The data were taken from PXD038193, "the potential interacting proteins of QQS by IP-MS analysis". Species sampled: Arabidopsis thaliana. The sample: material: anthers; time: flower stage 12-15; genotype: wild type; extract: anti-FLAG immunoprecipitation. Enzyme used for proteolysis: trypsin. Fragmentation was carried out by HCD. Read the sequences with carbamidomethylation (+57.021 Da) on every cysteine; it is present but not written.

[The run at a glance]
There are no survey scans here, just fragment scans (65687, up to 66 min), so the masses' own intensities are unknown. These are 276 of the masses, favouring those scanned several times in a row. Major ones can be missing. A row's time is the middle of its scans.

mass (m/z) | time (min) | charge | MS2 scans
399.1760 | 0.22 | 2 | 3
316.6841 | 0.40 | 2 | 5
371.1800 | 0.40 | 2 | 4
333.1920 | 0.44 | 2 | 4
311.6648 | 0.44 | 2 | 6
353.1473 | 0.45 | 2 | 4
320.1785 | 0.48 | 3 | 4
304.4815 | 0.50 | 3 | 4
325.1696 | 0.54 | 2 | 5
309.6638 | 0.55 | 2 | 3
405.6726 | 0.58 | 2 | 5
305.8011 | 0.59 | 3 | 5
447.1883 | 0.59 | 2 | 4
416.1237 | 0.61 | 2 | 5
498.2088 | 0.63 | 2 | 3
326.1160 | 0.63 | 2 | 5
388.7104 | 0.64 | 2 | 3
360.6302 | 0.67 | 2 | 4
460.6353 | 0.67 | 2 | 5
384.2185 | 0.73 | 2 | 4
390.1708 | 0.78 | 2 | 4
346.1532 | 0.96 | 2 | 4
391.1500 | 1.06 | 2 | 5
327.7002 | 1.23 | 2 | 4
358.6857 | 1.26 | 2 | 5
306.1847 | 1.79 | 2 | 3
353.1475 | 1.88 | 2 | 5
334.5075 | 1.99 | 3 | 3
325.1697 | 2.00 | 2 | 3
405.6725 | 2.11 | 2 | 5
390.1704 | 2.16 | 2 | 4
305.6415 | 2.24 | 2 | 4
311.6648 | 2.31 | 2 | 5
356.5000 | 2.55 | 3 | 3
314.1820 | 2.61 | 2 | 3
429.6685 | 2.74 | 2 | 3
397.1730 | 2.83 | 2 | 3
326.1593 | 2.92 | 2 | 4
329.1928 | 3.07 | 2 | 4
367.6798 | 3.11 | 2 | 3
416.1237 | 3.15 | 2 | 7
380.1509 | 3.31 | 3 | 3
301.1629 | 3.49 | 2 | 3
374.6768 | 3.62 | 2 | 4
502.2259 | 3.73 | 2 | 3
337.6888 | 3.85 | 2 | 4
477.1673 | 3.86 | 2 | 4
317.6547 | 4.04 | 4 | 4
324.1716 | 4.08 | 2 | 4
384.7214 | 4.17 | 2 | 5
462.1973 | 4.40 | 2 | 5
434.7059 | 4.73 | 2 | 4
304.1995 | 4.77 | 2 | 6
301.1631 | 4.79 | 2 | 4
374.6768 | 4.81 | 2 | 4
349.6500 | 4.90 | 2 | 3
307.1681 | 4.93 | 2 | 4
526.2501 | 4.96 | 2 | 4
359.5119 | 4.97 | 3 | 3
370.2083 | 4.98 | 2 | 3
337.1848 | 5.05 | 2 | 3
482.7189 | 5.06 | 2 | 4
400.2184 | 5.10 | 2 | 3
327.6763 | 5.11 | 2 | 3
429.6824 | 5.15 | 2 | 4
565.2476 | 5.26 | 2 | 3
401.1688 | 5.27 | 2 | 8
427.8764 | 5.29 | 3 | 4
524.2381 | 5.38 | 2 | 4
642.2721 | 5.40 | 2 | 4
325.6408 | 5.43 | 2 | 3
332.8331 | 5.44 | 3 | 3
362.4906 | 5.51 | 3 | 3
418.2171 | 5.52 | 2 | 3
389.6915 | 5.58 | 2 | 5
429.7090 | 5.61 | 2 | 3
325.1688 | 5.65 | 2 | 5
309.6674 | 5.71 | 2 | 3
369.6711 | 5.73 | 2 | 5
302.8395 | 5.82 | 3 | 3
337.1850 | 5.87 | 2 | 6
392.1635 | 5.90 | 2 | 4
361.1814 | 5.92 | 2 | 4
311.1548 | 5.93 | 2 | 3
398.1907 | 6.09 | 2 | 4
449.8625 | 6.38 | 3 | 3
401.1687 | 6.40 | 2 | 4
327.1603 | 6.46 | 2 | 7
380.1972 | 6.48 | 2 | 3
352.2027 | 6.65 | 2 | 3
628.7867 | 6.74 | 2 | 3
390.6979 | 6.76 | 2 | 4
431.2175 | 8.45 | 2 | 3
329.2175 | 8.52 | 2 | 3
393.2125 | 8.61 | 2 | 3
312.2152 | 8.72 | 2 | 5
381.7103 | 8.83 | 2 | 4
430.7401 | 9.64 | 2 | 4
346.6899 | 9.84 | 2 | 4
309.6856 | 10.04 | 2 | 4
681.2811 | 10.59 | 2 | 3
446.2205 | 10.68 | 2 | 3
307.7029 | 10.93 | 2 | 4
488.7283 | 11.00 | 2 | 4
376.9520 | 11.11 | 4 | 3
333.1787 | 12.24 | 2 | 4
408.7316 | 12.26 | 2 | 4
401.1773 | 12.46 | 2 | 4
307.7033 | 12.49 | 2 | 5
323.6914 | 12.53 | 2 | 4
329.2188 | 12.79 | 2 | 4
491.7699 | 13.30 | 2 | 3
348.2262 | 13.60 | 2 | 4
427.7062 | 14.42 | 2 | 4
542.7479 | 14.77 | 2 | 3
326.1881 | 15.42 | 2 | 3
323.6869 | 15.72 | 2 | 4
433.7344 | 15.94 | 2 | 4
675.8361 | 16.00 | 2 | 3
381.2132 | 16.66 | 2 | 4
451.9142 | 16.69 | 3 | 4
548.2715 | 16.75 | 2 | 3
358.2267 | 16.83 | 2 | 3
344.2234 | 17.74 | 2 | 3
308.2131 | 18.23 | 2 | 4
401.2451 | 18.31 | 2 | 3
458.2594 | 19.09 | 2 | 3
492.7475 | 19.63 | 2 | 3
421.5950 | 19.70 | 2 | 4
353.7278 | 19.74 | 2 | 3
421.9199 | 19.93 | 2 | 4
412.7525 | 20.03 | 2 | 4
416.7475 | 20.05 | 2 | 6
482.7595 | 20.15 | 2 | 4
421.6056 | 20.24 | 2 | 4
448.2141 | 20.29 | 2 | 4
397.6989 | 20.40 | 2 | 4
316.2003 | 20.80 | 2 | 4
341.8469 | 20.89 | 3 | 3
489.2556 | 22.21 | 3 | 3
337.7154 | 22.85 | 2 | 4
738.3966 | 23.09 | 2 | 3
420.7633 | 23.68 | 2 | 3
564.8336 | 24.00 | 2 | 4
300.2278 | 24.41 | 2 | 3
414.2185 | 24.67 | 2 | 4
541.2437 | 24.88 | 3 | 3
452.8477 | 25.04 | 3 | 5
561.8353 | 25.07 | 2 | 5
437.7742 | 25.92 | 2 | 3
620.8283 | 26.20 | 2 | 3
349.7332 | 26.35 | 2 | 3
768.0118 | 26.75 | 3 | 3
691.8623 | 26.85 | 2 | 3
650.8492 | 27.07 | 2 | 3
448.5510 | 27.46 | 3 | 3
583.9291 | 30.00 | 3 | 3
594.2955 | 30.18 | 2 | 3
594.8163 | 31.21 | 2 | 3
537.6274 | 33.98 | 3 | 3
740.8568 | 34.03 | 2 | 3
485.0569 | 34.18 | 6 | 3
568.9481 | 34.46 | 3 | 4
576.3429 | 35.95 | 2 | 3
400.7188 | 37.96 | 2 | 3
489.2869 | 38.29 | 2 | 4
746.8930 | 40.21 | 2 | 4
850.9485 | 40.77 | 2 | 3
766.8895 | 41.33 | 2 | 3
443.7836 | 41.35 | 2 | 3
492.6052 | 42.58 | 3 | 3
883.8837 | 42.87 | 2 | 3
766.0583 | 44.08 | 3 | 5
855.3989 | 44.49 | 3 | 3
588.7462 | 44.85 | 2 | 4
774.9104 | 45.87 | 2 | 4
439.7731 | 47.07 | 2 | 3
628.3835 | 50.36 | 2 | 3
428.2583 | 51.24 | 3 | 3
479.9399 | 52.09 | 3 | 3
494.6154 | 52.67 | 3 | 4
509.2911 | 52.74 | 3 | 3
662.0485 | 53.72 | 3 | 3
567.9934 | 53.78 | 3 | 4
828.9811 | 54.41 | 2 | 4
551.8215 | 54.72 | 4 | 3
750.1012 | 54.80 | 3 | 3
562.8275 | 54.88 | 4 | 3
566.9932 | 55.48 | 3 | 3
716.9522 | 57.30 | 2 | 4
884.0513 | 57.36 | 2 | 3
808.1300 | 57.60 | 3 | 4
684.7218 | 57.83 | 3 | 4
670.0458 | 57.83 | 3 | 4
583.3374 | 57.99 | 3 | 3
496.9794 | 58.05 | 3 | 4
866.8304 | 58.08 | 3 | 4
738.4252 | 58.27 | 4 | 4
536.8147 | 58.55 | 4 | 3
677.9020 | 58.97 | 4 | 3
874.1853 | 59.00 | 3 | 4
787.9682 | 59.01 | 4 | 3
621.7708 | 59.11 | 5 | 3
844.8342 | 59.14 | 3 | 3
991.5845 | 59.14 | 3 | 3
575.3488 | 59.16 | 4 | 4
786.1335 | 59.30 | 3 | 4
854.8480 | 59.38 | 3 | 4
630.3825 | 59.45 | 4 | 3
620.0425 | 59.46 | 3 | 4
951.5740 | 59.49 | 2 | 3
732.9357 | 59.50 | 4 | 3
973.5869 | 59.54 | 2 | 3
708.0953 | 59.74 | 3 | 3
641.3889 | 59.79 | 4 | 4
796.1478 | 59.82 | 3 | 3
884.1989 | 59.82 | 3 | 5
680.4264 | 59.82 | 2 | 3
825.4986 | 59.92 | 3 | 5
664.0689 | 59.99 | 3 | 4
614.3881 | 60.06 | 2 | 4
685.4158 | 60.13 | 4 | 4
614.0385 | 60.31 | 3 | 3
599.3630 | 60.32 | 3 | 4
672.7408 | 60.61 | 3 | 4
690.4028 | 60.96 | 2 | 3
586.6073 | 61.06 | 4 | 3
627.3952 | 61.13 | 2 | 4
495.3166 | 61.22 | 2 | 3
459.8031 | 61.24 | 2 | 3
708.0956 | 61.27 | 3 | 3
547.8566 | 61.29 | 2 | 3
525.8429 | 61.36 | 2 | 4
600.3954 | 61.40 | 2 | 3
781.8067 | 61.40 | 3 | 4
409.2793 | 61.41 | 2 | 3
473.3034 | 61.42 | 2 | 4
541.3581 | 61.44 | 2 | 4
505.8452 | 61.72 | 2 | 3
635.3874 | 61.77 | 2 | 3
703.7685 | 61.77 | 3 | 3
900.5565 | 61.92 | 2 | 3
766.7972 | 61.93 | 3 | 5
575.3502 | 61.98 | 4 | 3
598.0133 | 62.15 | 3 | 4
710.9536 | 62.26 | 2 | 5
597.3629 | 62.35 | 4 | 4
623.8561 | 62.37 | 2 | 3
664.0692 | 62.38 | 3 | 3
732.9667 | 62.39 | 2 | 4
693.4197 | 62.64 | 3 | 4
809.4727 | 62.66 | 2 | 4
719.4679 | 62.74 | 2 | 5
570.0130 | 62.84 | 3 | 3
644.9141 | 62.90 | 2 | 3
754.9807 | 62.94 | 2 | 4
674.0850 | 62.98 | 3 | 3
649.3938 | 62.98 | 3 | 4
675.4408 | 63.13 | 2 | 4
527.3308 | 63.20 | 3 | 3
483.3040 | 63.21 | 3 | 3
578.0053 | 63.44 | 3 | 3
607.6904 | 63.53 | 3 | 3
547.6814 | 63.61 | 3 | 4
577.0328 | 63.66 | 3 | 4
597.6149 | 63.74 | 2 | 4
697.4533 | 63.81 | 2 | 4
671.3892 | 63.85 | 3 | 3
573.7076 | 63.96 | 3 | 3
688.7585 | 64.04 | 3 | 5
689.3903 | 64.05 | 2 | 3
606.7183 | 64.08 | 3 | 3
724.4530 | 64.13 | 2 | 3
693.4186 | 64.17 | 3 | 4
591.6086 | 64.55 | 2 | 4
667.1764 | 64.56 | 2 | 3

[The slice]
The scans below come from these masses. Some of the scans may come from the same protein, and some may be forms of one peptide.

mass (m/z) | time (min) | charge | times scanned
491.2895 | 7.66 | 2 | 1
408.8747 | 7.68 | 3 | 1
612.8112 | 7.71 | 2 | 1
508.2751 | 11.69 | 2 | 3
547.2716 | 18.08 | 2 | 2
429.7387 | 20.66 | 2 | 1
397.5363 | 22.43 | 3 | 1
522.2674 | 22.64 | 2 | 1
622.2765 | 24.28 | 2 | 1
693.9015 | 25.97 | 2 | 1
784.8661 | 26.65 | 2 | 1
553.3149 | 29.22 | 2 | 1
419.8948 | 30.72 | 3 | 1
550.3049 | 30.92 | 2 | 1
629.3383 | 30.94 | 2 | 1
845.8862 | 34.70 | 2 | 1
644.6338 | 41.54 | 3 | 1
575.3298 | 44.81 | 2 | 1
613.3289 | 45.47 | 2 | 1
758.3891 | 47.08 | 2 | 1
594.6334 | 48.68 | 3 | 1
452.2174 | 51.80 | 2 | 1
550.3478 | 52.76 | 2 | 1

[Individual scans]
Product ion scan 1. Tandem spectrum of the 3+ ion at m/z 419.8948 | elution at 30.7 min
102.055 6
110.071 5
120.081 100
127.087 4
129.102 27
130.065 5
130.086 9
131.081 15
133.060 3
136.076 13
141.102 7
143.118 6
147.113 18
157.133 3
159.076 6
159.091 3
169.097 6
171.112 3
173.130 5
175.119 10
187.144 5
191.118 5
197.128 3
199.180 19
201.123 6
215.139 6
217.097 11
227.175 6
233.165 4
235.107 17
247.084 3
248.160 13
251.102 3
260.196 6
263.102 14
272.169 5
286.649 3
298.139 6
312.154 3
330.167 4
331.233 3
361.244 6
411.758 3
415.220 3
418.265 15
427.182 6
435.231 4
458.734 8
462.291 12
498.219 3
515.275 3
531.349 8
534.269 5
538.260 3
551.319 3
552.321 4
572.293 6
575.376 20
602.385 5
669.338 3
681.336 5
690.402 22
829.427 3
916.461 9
Potential peptides: {"SAPAEEAAISALK": "high, 99%"}
Protein: Probable elongation factor 1-gamma 2 (At1g57720, Q9FVT2)
Interpreted peaks: 102.055: E immonium, 129.102: y1-H2O, 130.086: y1-NH3, 131.081: a2, 147.113: y1, 159.076: b2, 201.123: y4-NH3²⁺, 260.196: y2, 331.233: y3, 418.265: y4, 531.349: y5, 602.385: y6

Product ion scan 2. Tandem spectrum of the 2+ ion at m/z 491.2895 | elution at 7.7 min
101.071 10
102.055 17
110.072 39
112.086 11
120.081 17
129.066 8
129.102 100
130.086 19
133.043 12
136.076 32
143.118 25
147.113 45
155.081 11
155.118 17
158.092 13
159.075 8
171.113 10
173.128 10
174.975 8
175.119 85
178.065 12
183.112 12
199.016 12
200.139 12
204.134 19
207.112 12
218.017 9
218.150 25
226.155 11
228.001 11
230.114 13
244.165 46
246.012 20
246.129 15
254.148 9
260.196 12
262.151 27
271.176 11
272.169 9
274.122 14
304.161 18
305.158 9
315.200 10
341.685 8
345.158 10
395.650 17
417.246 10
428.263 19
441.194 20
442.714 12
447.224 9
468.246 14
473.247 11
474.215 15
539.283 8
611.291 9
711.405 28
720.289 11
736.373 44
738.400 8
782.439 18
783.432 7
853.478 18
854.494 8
Potential peptides: {"KAAPVAEAPK": "high, 99%"}
Protein: Probable elongation factor 1-gamma 2 (At1g57720, Q9FVT2)
Interpreted peaks: 102.055: E immonium, 129.102: y1-H2O, 130.086: y1-NH3, 147.113: y1, 183.112: b2-NH3, 200.139: b2, 226.155: y2-H2O, 244.165: y2, 254.148: b3-NH3, 271.176: b3, 315.200: y3, 468.246: int PVAEA, 711.405: y7, 782.439: y8, 853.478: y9

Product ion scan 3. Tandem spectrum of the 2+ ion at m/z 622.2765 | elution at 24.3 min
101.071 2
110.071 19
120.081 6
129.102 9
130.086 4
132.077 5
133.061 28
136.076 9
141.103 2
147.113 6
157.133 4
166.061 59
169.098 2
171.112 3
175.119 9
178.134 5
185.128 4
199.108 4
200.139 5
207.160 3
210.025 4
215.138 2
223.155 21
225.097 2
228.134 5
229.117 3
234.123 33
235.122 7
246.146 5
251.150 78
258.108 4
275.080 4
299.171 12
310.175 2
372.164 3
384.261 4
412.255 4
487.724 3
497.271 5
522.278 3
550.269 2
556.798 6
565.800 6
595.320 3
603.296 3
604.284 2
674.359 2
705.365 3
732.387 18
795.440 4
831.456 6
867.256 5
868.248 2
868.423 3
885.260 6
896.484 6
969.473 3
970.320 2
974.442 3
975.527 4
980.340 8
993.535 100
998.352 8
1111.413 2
Potential peptides: {"NCTYGDLAAMK": "fairly high, 90%"}
Protein: Very-long-chain aldehyde decarbonylase CER3 (CER3, Q8H1Z0)
Interpreted peaks: 129.102: y1-H2O, 130.086: y1-NH3, 136.076: Y immonium, 147.113: y1, 275.080: b2, 705.365: y7, 868.423: y8, 969.473: y9

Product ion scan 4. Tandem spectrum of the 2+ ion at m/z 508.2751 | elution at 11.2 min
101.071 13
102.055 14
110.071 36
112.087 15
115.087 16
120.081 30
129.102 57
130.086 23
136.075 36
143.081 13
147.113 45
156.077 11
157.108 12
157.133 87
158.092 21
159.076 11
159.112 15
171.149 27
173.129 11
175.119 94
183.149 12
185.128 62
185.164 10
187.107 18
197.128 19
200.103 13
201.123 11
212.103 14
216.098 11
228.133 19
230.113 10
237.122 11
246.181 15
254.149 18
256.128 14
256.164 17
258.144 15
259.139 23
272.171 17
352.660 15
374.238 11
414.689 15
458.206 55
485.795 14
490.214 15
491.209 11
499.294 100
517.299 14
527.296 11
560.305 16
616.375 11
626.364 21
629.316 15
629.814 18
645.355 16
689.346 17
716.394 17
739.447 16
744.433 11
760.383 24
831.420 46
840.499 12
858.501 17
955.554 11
Potential peptides: {"ALAAEGEAGVK": "high, 99%"}
Protein: Glycolate oxidase 2 (GLO2, Q9LRS0)
Interpreted peaks: 102.055: E immonium, 129.102: y1-H2O, 130.086: y1-NH3, 147.113: y1, 157.133: a2, 185.128: b2, 228.133: int AGV, 246.181: y2, 256.164: b3, 374.238: y4, 560.305: y6, 689.346: y7, 760.383: y8, 831.420: y9

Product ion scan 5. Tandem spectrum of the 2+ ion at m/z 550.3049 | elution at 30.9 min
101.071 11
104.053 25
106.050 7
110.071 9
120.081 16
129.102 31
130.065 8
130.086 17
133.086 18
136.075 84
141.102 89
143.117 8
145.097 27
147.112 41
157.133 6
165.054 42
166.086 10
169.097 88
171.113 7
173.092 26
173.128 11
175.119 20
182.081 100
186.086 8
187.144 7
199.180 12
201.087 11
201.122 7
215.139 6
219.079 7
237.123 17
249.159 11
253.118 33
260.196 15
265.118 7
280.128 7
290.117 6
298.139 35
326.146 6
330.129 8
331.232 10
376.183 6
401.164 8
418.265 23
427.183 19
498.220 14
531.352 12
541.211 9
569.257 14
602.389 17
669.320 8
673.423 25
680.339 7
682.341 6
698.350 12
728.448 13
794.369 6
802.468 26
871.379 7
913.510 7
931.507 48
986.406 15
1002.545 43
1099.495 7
Compared with scan 1, this peptide measures about 158.07 Da lighter. Shared peaks include scan 1's y1, y2, y3, y4, y5 and y6.
Potential peptides: {"PAEEAAISALK": "high, 99%"}
Protein: Probable elongation factor 1-gamma 2 (At1g57720, Q9FVT2)
Interpreted peaks: 129.102: y1-H2O, 130.086: y1-NH3, 141.102: a2, 147.112: y1, 169.097: b2, 173.092: int AE-CO, 173.128: int IS-CO, 201.087: int AE, 201.122: int IS, 260.196: y2, 280.128: b3-H2O, 298.139: b3, 330.129: int AEE, 331.232: y3, 401.164: int AEEA, 418.265: y4, 427.183: b4, 498.220: b5, 531.352: y5, 569.257: b6, 602.389: y6, 673.423: y7, 682.341: b7, 802.468: y8, 931.507: y9, 1002.545: y10

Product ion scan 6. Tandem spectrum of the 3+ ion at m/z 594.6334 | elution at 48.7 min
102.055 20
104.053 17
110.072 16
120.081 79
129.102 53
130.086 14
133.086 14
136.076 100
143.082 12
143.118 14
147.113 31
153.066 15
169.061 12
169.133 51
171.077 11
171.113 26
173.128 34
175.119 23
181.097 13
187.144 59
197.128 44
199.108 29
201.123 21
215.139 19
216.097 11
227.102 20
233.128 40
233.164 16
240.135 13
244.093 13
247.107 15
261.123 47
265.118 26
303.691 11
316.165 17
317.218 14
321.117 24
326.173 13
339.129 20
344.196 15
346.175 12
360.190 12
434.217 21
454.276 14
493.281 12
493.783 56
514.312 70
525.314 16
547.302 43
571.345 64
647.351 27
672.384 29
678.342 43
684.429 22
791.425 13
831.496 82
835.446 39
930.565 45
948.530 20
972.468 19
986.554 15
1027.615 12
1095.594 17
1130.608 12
Potential peptides: {"EGSTNPTFLYFAHGLK": "high, 99%"}
Protein: Translationally-controlled tumor protein 1 (TCTP1, P31265)
Interpreted peaks: 102.055: a1, 110.072: H immonium, 120.081: F immonium, 129.102: y1-H2O, 130.086: y1-NH3, 136.076: Y immonium, 147.113: y1, 169.061: b2-H2O, 317.218: y3, 346.175: int PTF, 454.276: y4, 525.314: y5, 647.351: y11²⁺, 672.384: y6, 835.446: y7, 948.530: y8, 1095.594: y9

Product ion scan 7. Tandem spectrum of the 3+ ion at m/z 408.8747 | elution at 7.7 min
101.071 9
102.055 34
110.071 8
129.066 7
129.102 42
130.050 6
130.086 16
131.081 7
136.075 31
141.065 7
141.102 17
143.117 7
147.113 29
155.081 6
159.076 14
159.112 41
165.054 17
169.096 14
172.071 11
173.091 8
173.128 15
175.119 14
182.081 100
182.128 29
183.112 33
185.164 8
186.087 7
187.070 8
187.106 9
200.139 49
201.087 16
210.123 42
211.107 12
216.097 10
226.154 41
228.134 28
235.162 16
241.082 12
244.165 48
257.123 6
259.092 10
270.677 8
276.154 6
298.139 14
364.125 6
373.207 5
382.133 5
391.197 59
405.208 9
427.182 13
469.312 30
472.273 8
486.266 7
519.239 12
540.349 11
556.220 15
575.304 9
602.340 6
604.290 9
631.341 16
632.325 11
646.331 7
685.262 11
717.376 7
Potential peptides: {"PAEEEEAPKPK": "high, 99%"}
Protein: Probable elongation factor 1-gamma 2 (At1g57720, Q9FVT2)
Interpreted peaks: 102.055: E immonium, 129.102: y1-H2O, 130.086: y1-NH3, 141.102: a2, 147.113: y1, 169.096: b2, 226.154: y2-H2O, 235.162: y4²⁺, 244.165: y2, 270.677: y5²⁺, 298.139: b3, 427.182: b4, 469.312: y4, 540.349: y5, 556.220: b5, 685.262: b6

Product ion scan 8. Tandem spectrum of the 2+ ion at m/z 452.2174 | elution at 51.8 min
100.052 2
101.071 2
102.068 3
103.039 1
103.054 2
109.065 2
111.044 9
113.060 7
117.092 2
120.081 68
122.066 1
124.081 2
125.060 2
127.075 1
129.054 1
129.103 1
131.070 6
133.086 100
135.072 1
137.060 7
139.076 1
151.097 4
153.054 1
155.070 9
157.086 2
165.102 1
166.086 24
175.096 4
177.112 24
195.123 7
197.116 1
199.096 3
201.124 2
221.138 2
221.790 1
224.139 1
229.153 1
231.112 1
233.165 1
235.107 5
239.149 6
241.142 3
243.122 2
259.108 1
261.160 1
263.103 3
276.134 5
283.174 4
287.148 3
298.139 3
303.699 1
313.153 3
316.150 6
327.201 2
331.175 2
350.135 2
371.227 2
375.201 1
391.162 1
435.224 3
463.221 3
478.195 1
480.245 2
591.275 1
Potential peptides: {"LSDFQFF": "medium, 65%", "something unlisted": "very low, 35%"}
Protein: Translationally-controlled tumor protein 1 (TCTP1, P31265), if the peptide is right
Interpreted peaks: 101.071: Q immonium, 120.081: F immonium, 166.086: y1, 201.124: b2, 298.139: b3-H2O, 313.153: y2, 316.150: b3, 350.135: int SDF, 391.162: int DFQ, 435.224: a4, 463.221: b4, 478.195: int SDFQ, 591.275: b5

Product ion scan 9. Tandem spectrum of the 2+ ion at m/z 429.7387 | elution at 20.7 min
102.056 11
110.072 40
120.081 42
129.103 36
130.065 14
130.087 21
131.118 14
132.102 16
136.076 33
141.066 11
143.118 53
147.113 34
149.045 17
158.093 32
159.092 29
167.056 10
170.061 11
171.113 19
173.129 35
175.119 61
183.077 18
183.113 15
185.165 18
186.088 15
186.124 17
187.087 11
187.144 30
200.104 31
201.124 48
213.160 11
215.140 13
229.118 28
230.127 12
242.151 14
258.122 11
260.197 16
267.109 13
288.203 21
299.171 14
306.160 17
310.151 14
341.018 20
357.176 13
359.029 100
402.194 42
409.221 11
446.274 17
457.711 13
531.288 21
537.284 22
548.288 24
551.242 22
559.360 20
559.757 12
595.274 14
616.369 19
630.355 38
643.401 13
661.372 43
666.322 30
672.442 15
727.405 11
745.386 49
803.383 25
Potential peptides: {"IDVNELR": "fairly high, 95%"}
Protein: Probable calcium-binding protein CML50 (CML50, Q9FYE4)
Interpreted peaks: 102.056: E immonium, 158.093: y1-NH3, 175.119: y1, 201.124: a2, 229.118: b2, 288.203: y2, 531.288: y4, 630.355: y5, 745.386: y6

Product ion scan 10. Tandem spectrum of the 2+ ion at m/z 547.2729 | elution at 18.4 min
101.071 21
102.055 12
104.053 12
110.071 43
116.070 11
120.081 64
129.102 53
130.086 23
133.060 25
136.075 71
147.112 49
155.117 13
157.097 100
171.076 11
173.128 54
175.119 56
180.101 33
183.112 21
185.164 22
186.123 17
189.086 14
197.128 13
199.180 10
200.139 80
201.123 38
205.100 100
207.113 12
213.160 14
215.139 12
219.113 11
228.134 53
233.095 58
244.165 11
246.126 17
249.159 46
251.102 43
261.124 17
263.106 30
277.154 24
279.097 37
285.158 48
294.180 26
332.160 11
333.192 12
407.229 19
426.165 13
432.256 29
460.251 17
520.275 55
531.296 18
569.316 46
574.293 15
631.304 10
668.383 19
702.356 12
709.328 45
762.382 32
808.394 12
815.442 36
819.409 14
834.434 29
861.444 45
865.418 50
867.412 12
Potential peptides: {"TMVNQPEFK": "high, 99%"}
Protein: Probable elongation factor 1-gamma 2 (At1g57720, Q9FVT2)
Interpreted peaks: 101.071: Q immonium, 102.055: E immonium, 104.053: M immonium, 120.081: F immonium, 129.102: y1-H2O, 130.086: y1-NH3, 147.112: y1, 205.100: a2, 233.095: b2, 277.154: y2-NH3, 294.180: y2, 332.160: b3, 520.275: y4, 631.304: y5-NH3, 762.382: y6, 861.444: y7

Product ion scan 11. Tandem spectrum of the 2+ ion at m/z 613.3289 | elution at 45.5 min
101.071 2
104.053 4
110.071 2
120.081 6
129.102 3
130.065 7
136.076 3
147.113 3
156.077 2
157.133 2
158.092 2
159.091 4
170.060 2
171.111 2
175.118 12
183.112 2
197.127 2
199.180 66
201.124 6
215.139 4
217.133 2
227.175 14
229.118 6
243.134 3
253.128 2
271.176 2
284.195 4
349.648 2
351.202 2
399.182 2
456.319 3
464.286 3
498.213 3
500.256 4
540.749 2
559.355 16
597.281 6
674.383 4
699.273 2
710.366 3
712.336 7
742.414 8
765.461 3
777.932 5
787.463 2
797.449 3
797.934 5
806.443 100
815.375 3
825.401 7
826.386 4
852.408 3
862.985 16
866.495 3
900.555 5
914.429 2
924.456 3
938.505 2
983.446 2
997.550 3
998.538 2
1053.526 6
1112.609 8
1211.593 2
Potential peptides: {"IDMTTTVLGFK": "fairly high, 90%"}
Protein: a variant or close relative of Glycolate oxidase 2 (GLO2, Q9LRS0)
Interpreted peaks: 104.053: M immonium, 120.081: F immonium, 129.102: y1-H2O, 147.113: y1, 201.124: a2, 229.118: b2, 351.202: y3, 464.286: y4, 866.495: y8

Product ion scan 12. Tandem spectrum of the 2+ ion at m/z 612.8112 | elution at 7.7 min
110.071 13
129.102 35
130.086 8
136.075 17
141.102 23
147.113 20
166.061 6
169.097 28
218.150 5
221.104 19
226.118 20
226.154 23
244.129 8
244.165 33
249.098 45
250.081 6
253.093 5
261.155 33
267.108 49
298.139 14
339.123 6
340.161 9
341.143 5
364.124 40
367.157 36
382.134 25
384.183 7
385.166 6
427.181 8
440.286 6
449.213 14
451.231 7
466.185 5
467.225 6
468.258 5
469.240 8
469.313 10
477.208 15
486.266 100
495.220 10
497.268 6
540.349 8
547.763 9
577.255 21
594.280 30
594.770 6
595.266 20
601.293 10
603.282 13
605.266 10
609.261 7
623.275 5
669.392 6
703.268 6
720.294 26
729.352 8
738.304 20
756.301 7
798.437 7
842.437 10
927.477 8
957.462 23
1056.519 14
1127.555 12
Same neutral mass as scan 7, at another charge and at about the same time. Recurring here: scan 7's b2, b3, b4, y1, y2, y4 and y5.
Potential peptides: {"PAEEEEAPKPK": "high, 99%"}
Protein: Probable elongation factor 1-gamma 2 (At1g57720, Q9FVT2)
Interpreted peaks: 129.102: y1-H2O, 130.086: y1-NH3, 141.102: a2, 147.113: y1, 169.097: b2, 226.154: y2-H2O, 244.165: y2, 298.139: b3, 427.181: b4, 469.313: y4, 540.349: y5, 669.392: y6, 756.301: b7, 798.437: y7, 927.477: y8, 1056.519: y9, 1127.555: y10

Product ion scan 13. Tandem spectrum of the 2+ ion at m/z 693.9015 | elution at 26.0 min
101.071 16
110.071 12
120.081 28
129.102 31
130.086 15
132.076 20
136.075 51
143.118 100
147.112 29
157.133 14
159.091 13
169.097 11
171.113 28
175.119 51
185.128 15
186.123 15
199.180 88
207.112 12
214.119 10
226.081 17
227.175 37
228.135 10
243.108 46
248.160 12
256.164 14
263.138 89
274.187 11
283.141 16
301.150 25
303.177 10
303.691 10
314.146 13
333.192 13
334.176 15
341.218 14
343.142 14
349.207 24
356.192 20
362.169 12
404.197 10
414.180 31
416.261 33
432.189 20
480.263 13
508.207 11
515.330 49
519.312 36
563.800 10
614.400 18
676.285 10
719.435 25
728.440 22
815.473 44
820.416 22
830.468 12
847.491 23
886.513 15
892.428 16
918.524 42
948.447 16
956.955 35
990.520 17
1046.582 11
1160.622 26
Potential peptides: {"LINQAQSIGLTTK": "high, 99%"}
Protein: At1g44820 (At1g44820, Q9LPE9)
Interpreted peaks: 101.071: Q immonium, 129.102: y1-H2O, 130.086: y1-NH3, 147.112: y1, 199.180: a2, 227.175: b2, 248.160: y2, 314.146: int NQA, 341.218: b3, 349.207: y3, 356.192: int INQ, 519.312: y5, 719.435: y7, 830.468: y8-NH3, 847.491: y8, 918.524: y9, 1046.582: y10, 1160.622: y11

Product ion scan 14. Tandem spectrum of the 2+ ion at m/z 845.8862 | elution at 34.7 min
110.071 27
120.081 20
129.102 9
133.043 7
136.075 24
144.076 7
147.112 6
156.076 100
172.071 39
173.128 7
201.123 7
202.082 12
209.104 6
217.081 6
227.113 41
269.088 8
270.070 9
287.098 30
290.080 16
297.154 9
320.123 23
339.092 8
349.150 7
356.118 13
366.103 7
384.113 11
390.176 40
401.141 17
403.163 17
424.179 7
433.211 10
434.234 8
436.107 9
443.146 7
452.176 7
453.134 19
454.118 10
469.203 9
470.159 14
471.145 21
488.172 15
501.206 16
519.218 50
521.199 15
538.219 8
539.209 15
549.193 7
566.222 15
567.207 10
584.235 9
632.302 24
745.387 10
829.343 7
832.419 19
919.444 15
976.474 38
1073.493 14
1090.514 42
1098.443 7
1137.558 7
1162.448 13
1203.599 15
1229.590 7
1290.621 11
Potential peptides: {"NGDNSLNGSSLIEYAH": "high, 99%"}
Protein: Probable elongation factor 1-gamma 2 (At1g57720, Q9FVT2)
Interpreted peaks: 110.071: H immonium, 136.075: Y immonium, 144.076: a2, 156.076: y1, 172.071: b2, 173.128: int SL-CO, 201.123: int SL, 202.082: int NS, 209.104: y2-H2O, 227.113: y2, 269.088: b3-H2O, 270.070: b3-NH3, 287.098: b3, 384.113: b4-NH3, 390.176: y3, 401.141: b4, 470.159: b5-H2O, 471.145: b5-NH3, 488.172: b5, 501.206: y4-H2O, 519.218: y4, 584.235: b6-NH3, 632.302: y5, 745.387: y6, 832.419: y7, 919.444: y8, 976.474: y9, 1073.493: y10-NH3, 1090.514: y10, 1203.599: y11, 1290.621: y12

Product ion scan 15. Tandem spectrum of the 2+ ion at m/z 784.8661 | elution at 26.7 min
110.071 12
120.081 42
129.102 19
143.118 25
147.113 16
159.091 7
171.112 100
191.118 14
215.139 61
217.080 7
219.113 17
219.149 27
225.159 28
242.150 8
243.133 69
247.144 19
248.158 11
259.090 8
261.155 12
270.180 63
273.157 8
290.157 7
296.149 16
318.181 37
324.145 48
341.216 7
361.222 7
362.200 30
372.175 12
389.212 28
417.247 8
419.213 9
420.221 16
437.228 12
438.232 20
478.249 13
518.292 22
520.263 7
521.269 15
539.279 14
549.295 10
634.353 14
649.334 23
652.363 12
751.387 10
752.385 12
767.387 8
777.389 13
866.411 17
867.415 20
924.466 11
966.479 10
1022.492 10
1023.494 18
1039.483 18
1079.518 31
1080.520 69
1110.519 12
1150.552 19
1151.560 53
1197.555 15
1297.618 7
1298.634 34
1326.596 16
Potential peptides: {"IEESADFQMGVTNK": "high, 99%"}
Protein: Probable elongation factor 1-gamma 2 (At1g57720, Q9FVT2)
Interpreted peaks: 120.081: F immonium, 129.102: y1-H2O, 147.113: y1, 215.139: a2, 243.133: b2, 261.155: y2, 362.200: y3, 372.175: b3, 518.292: y5, 649.334: y6, 777.389: y7, 924.466: y8, 1039.483: y9, 1110.519: y10, 1197.555: y11, 1326.596: y12

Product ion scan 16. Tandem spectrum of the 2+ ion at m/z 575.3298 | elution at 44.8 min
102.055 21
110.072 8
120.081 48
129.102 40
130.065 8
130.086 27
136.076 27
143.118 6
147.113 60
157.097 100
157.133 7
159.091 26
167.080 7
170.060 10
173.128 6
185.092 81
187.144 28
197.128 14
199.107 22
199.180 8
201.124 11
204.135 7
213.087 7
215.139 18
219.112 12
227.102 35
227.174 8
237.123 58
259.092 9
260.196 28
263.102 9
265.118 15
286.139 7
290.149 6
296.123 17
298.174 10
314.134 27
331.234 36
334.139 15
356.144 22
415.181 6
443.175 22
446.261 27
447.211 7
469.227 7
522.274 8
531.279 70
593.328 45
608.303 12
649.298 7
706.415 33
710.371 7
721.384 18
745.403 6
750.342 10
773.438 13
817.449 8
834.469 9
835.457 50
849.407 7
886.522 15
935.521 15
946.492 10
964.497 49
Potential peptides: {"LTTLLDAAGFK": "fairly high, 95%"}
Protein: pFDCC methylesterase MES16 (MES16, O23512)
Interpreted peaks: 120.081: F immonium, 129.102: y1-H2O, 130.086: y1-NH3, 147.113: y1, 187.144: a2, 197.128: b2-H2O, 215.139: b2, 298.174: b3-H2O, 608.303: y6, 721.384: y7, 817.449: y8-NH3, 834.469: y8, 935.521: y9
Likely interfering peptide: SPEEIFDALK, charge 2, m/z 574.80; its peaks: 185.092: b2, 260.196: y2, 314.134: b3, 331.234: y3, 443.175: b4, 446.261: y4, 593.328: y5, 706.415: y6, 835.457: y7, 964.497: y8

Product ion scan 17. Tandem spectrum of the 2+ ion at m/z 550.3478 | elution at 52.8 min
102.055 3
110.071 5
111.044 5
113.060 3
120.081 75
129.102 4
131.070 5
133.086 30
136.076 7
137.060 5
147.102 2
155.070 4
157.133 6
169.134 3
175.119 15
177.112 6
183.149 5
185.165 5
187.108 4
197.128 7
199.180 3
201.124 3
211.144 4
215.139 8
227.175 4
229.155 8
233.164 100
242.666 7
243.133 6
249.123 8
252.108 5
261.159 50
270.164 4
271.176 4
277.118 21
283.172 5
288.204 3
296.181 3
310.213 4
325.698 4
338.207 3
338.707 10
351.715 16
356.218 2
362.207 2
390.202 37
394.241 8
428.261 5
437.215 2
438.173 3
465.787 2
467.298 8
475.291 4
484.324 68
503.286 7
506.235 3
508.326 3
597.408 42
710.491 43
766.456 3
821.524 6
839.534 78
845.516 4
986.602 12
Potential peptides: {"LFEILPVLR": "high, 99%"}
Protein: Very-long-chain aldehyde decarbonylase CER3 (CER3, Q8H1Z0)
Interpreted peaks: 102.055: E immonium, 120.081: F immonium, 169.134: int PV-CO, 175.119: y1, 183.149: int LP-CO, 197.128: int PV, 199.180: int IL-CO, 211.144: int LP, 215.139: int EI-CO, 227.175: int IL, 233.164: a2, 242.666: y4²⁺, 243.133: int EI, 249.123: int FE-CO, 261.159: b2, 271.176: y2-NH3, 277.118: int FE, 288.204: y2, 310.213: int LPV, 338.207: int EIL-H2O, 356.218: int EIL, 362.207: a3, 390.202: b3, 467.298: y4-NH3, 475.291: a4, 484.324: y4, 503.286: b4, 597.408: y5, 710.491: y6, 821.524: y7-H2O, 839.534: y7, 986.602: y8

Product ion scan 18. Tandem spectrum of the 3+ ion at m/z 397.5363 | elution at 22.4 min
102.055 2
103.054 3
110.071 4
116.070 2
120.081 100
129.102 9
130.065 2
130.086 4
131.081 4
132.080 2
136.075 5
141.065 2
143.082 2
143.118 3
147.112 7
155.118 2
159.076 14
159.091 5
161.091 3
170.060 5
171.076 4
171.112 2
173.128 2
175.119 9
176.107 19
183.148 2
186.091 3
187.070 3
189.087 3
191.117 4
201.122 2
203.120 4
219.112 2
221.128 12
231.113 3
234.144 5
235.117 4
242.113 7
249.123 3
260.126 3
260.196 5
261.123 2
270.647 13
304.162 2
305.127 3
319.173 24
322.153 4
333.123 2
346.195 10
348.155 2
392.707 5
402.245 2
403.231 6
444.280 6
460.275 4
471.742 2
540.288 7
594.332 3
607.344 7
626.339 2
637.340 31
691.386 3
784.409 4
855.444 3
Potential peptides: {"FTSAFPHVER": "high, 99%"}
Protein: Probable elongation factor 1-gamma 2 (At1g57720, Q9FVT2)
Interpreted peaks: 102.055: E immonium, 110.071: H immonium, 120.081: F immonium, 131.081: int SA-CO, 141.065: int SA-H2O, 159.076: int SA, 161.091: int TS-CO, 171.076: int TS-H2O, 175.119: y1, 189.087: int TS, 191.117: int AF-CO, 219.112: int AF, 221.128: a2, 231.113: b2-H2O, 235.117: int PH, 249.123: b2, 270.647: y4²⁺, 304.162: y2, 319.173: y5²⁺, 392.707: y6²⁺, 403.231: y3, 471.742: y8²⁺, 540.288: y4, 637.340: y5, 784.409: y6, 855.444: y7

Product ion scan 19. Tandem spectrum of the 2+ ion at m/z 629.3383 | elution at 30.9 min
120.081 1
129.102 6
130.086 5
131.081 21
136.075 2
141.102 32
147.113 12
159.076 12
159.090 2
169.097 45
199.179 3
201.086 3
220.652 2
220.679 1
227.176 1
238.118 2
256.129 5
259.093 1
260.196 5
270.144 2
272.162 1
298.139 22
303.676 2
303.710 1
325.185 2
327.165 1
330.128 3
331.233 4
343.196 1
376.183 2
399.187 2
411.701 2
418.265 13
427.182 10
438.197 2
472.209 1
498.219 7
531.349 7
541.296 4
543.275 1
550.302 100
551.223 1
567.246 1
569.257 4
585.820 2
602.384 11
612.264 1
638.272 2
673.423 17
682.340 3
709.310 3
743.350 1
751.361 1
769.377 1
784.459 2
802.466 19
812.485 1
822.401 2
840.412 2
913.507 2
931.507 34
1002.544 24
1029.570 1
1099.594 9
Same neutral mass as scan 1, in a different charge state and at about the same time. Shared peaks include that scan's b2, y1, y2, y3, y4, y5 and y6.
Potential peptides: {"SAPAEEAAISALK": "high, 99%"}
Protein: Probable elongation factor 1-gamma 2 (At1g57720, Q9FVT2)
Interpreted peaks: 129.102: y1-H2O, 130.086: y1-NH3, 131.081: a2, 141.102: int AP-CO, 147.113: y1, 159.076: b2, 169.097: int AP, 201.086: int AE, 238.118: b3-H2O, 256.129: b3, 259.093: int EE, 260.196: y2, 272.162: int AIS, 298.139: int PAE, 327.165: b4, 330.128: int AEE, 331.233: y3, 343.196: int AAIS, 418.265: y4, 427.182: int PAEE, 438.197: b5-H2O, 498.219: int PAEEA, 531.349: y5, 541.296: y11-H2O²⁺, 550.302: y11²⁺, 569.257: int PAEEAA, 585.820: y12²⁺, 602.384: y6, 638.272: b7-H2O, 673.423: y7, 709.310: b8-H2O, 784.459: y8-H2O, 802.466: y8, 822.401: b9-H2O, 840.412: b9, 931.507: y9, 1002.544: y10, 1099.594: y11

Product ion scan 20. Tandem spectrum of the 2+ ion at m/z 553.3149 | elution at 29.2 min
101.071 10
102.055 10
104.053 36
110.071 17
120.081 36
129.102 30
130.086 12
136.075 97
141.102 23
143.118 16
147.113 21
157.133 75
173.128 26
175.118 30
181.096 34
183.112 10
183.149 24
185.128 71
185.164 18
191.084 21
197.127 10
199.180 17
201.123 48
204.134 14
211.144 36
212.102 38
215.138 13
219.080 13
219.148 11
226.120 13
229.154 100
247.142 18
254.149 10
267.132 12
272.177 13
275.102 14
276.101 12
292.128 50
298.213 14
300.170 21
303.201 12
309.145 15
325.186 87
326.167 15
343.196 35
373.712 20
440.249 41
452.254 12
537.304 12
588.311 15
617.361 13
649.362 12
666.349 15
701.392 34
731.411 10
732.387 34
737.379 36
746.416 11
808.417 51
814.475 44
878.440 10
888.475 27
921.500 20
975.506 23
Potential peptides: {"ALIAAEYAGVK": "high, 99%"}
Protein: Probable elongation factor 1-gamma 2 (At1g57720, Q9FVT2)
Interpreted peaks: 102.055: E immonium, 129.102: y1-H2O, 130.086: y1-NH3, 136.075: Y immonium, 147.113: y1, 157.133: a2, 185.128: b2, 229.154: y2-NH3, 292.128: int YAG, 298.213: b3, 303.201: y3, 452.254: y9-H2O²⁺, 537.304: y5, 666.349: y6, 732.387: b7, 737.379: y7, 808.417: y8, 921.500: y9

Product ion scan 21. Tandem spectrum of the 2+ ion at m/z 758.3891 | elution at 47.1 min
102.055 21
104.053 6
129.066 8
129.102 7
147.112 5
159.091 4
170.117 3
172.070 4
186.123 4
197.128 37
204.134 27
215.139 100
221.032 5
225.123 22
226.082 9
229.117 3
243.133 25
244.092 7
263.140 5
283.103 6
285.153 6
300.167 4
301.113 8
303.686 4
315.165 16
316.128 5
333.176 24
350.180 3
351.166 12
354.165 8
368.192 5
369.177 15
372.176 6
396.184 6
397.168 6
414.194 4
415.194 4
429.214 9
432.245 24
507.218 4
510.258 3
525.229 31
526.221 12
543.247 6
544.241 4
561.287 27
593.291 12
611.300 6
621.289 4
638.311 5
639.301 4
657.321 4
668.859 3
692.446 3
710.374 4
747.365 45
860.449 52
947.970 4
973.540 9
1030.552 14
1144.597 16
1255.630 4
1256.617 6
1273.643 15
Potential peptides: {"EIENGILWEVEGK": "high, 99%"}
Protein: Translationally-controlled tumor protein 1 (TCTP1, P31265)
Interpreted peaks: 102.055: a1, 129.102: y1-H2O, 147.112: y1, 159.091: W immonium, 172.070: int NG, 186.123: y2-H2O, 204.134: y2, 215.139: a2, 225.123: b2-H2O, 226.082: int EN-H2O, 229.117: int EV, 243.133: b2, 244.092: int EN, 283.103: int ENG-H2O, 285.153: int NGI, 301.113: int ENG, 315.165: y3-H2O, 316.128: int WE, 333.176: y3, 354.165: b3-H2O, 372.176: b3, 414.194: int IENG, 415.194: int WEV, 429.214: int LWE, 432.245: y4, 525.229: b5-H2O, 544.241: int WEVE, 561.287: y5, 638.311: b6-H2O, 639.301: b6-NH3, 747.365: y6, 860.449: y7, 973.540: y8, 1030.552: y9, 1144.597: y10, 1255.630: y11-H2O, 1256.617: y11-NH3, 1273.643: y11

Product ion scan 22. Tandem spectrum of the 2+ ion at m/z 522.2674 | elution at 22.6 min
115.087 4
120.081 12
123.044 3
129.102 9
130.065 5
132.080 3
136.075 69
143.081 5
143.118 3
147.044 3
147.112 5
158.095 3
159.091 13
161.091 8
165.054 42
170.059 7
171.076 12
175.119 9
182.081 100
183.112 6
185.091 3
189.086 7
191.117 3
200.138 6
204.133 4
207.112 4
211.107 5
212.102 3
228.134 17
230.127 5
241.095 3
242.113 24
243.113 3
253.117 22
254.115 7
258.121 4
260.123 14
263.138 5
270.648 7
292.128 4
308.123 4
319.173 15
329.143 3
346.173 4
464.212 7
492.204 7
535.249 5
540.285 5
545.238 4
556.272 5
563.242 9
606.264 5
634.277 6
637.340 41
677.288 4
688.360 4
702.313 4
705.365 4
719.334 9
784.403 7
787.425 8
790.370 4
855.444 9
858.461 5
Against scan 18, the neutral mass is about 147.07 Da lighter. Shared peaks include that scan's y1, y4, y4²⁺, y5, y5²⁺, y6 and y7.
Potential peptides: {"TSAFPHVER": "high, 99%"}
Protein: Probable elongation factor 1-gamma 2 (At1g57720, Q9FVT2)
Interpreted peaks: 120.081: F immonium, 161.091: a2, 171.076: b2-H2O, 175.119: y1, 189.086: b2, 242.113: b3-H2O, 260.123: b3, 270.648: y4²⁺, 319.173: y5²⁺, 540.285: y4, 637.340: y5, 784.403: y6, 855.444: y7

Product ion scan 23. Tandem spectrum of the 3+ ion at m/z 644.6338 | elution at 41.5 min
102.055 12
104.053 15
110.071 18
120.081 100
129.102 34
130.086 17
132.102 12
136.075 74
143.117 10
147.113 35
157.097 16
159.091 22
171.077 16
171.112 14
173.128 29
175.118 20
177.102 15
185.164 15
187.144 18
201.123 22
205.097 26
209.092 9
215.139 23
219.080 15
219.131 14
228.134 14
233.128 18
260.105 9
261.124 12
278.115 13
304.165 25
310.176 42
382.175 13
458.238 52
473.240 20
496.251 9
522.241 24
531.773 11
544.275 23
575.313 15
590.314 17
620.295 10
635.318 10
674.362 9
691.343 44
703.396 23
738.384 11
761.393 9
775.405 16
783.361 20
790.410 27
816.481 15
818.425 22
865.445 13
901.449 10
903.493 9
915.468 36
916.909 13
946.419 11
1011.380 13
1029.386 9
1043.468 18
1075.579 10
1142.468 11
Potential peptides: {"VGEGMHDDSTLVFAYYK": "high, 99%"}
Protein: Translationally-controlled tumor protein 1 (TCTP1, P31265)
Interpreted peaks: 102.055: E immonium, 104.053: M immonium, 110.071: H immonium, 120.081: F immonium, 129.102: a2, 130.086: y1-NH3, 136.075: Y immonium, 147.113: y1, 157.097: b2, 187.144: int TL-CO, 215.139: int TL, 310.176: y2, 382.175: int FAY, 473.240: y3, 544.275: y4, 691.343: y5, 790.410: y6, 903.493: y7, 916.909: y16²⁺, 1011.380: b10-H2O, 1029.386: b10, 1142.468: b11

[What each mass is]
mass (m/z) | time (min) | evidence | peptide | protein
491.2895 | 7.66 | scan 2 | KAAPVAEAPK | At1g57720
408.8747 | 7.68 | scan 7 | PAEEEEAPKPK | At1g57720
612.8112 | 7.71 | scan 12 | PAEEEEAPKPK | At1g57720
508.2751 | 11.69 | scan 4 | ALAAEGEAGVK | GLO2
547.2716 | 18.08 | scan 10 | TMVNQPEFK | At1g57720
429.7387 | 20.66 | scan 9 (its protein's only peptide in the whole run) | IDVNELR | CML50 (rests on one peptide)
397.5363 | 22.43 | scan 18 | FTSAFPHVER | At1g57720
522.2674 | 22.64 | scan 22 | TSAFPHVER | At1g57720
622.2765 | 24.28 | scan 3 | NCTYGDLAAMK | CER3
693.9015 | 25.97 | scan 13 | LINQAQSIGLTTK | At1g44820 (Q9LPE9)
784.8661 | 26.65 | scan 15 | IEESADFQMGVTNK | At1g57720
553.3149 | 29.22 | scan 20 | ALIAAEYAGVK | At1g57720
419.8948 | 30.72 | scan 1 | SAPAEEAAISALK | At1g57720
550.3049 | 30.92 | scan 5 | PAEEAAISALK | At1g57720
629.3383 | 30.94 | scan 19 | SAPAEEAAISALK | At1g57720
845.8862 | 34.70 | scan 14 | NGDNSLNGSSLIEYAH | At1g57720
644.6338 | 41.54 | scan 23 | VGEGMHDDSTLVFAYYK | TCTP1
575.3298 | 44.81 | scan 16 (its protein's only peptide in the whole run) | LTTLLDAAGFK | MES16 (rests on one peptide)
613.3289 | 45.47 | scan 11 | IDMTTTVLGFK | a variant or close relative of GLO2
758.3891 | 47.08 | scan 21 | EIENGILWEVEGK | TCTP1
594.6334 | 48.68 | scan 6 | EGSTNPTFLYFAHGLK | TCTP1
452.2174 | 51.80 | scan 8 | LSDFQFF (uncertain) | TCTP1, if the peptide is right
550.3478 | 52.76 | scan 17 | LFEILPVLR | CER3

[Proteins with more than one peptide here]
- Scans 1, 2, 5, 7, 10, 12, 14, 15, 18, 19, 20 and 22: 10 peptides of Probable elongation factor 1-gamma 2 (At1g57720, Q9FVT2). These scans cover residues 17-41, 78-93, 123-135, 179-188, 192-200 and 232-252 of its 413 residues.
- Scans 3 and 17: 2 peptides of Very-long-chain aldehyde decarbonylase CER3 (CER3, Q8H1Z0). These scans cover residues 233-241 and 554-564 of its 632 residues.
- Scans 4 and 11: 2 peptides of Glycolate oxidase 2 (GLO2, Q9LRS0) or of its close relatives.
- Scans 6, 21 and 23: 3 peptides of Translationally-controlled tumor protein 1 (TCTP1, P31265). These scans cover residues 22-34 and 132-164 of its 168 residues. Scan 8 may belong here too.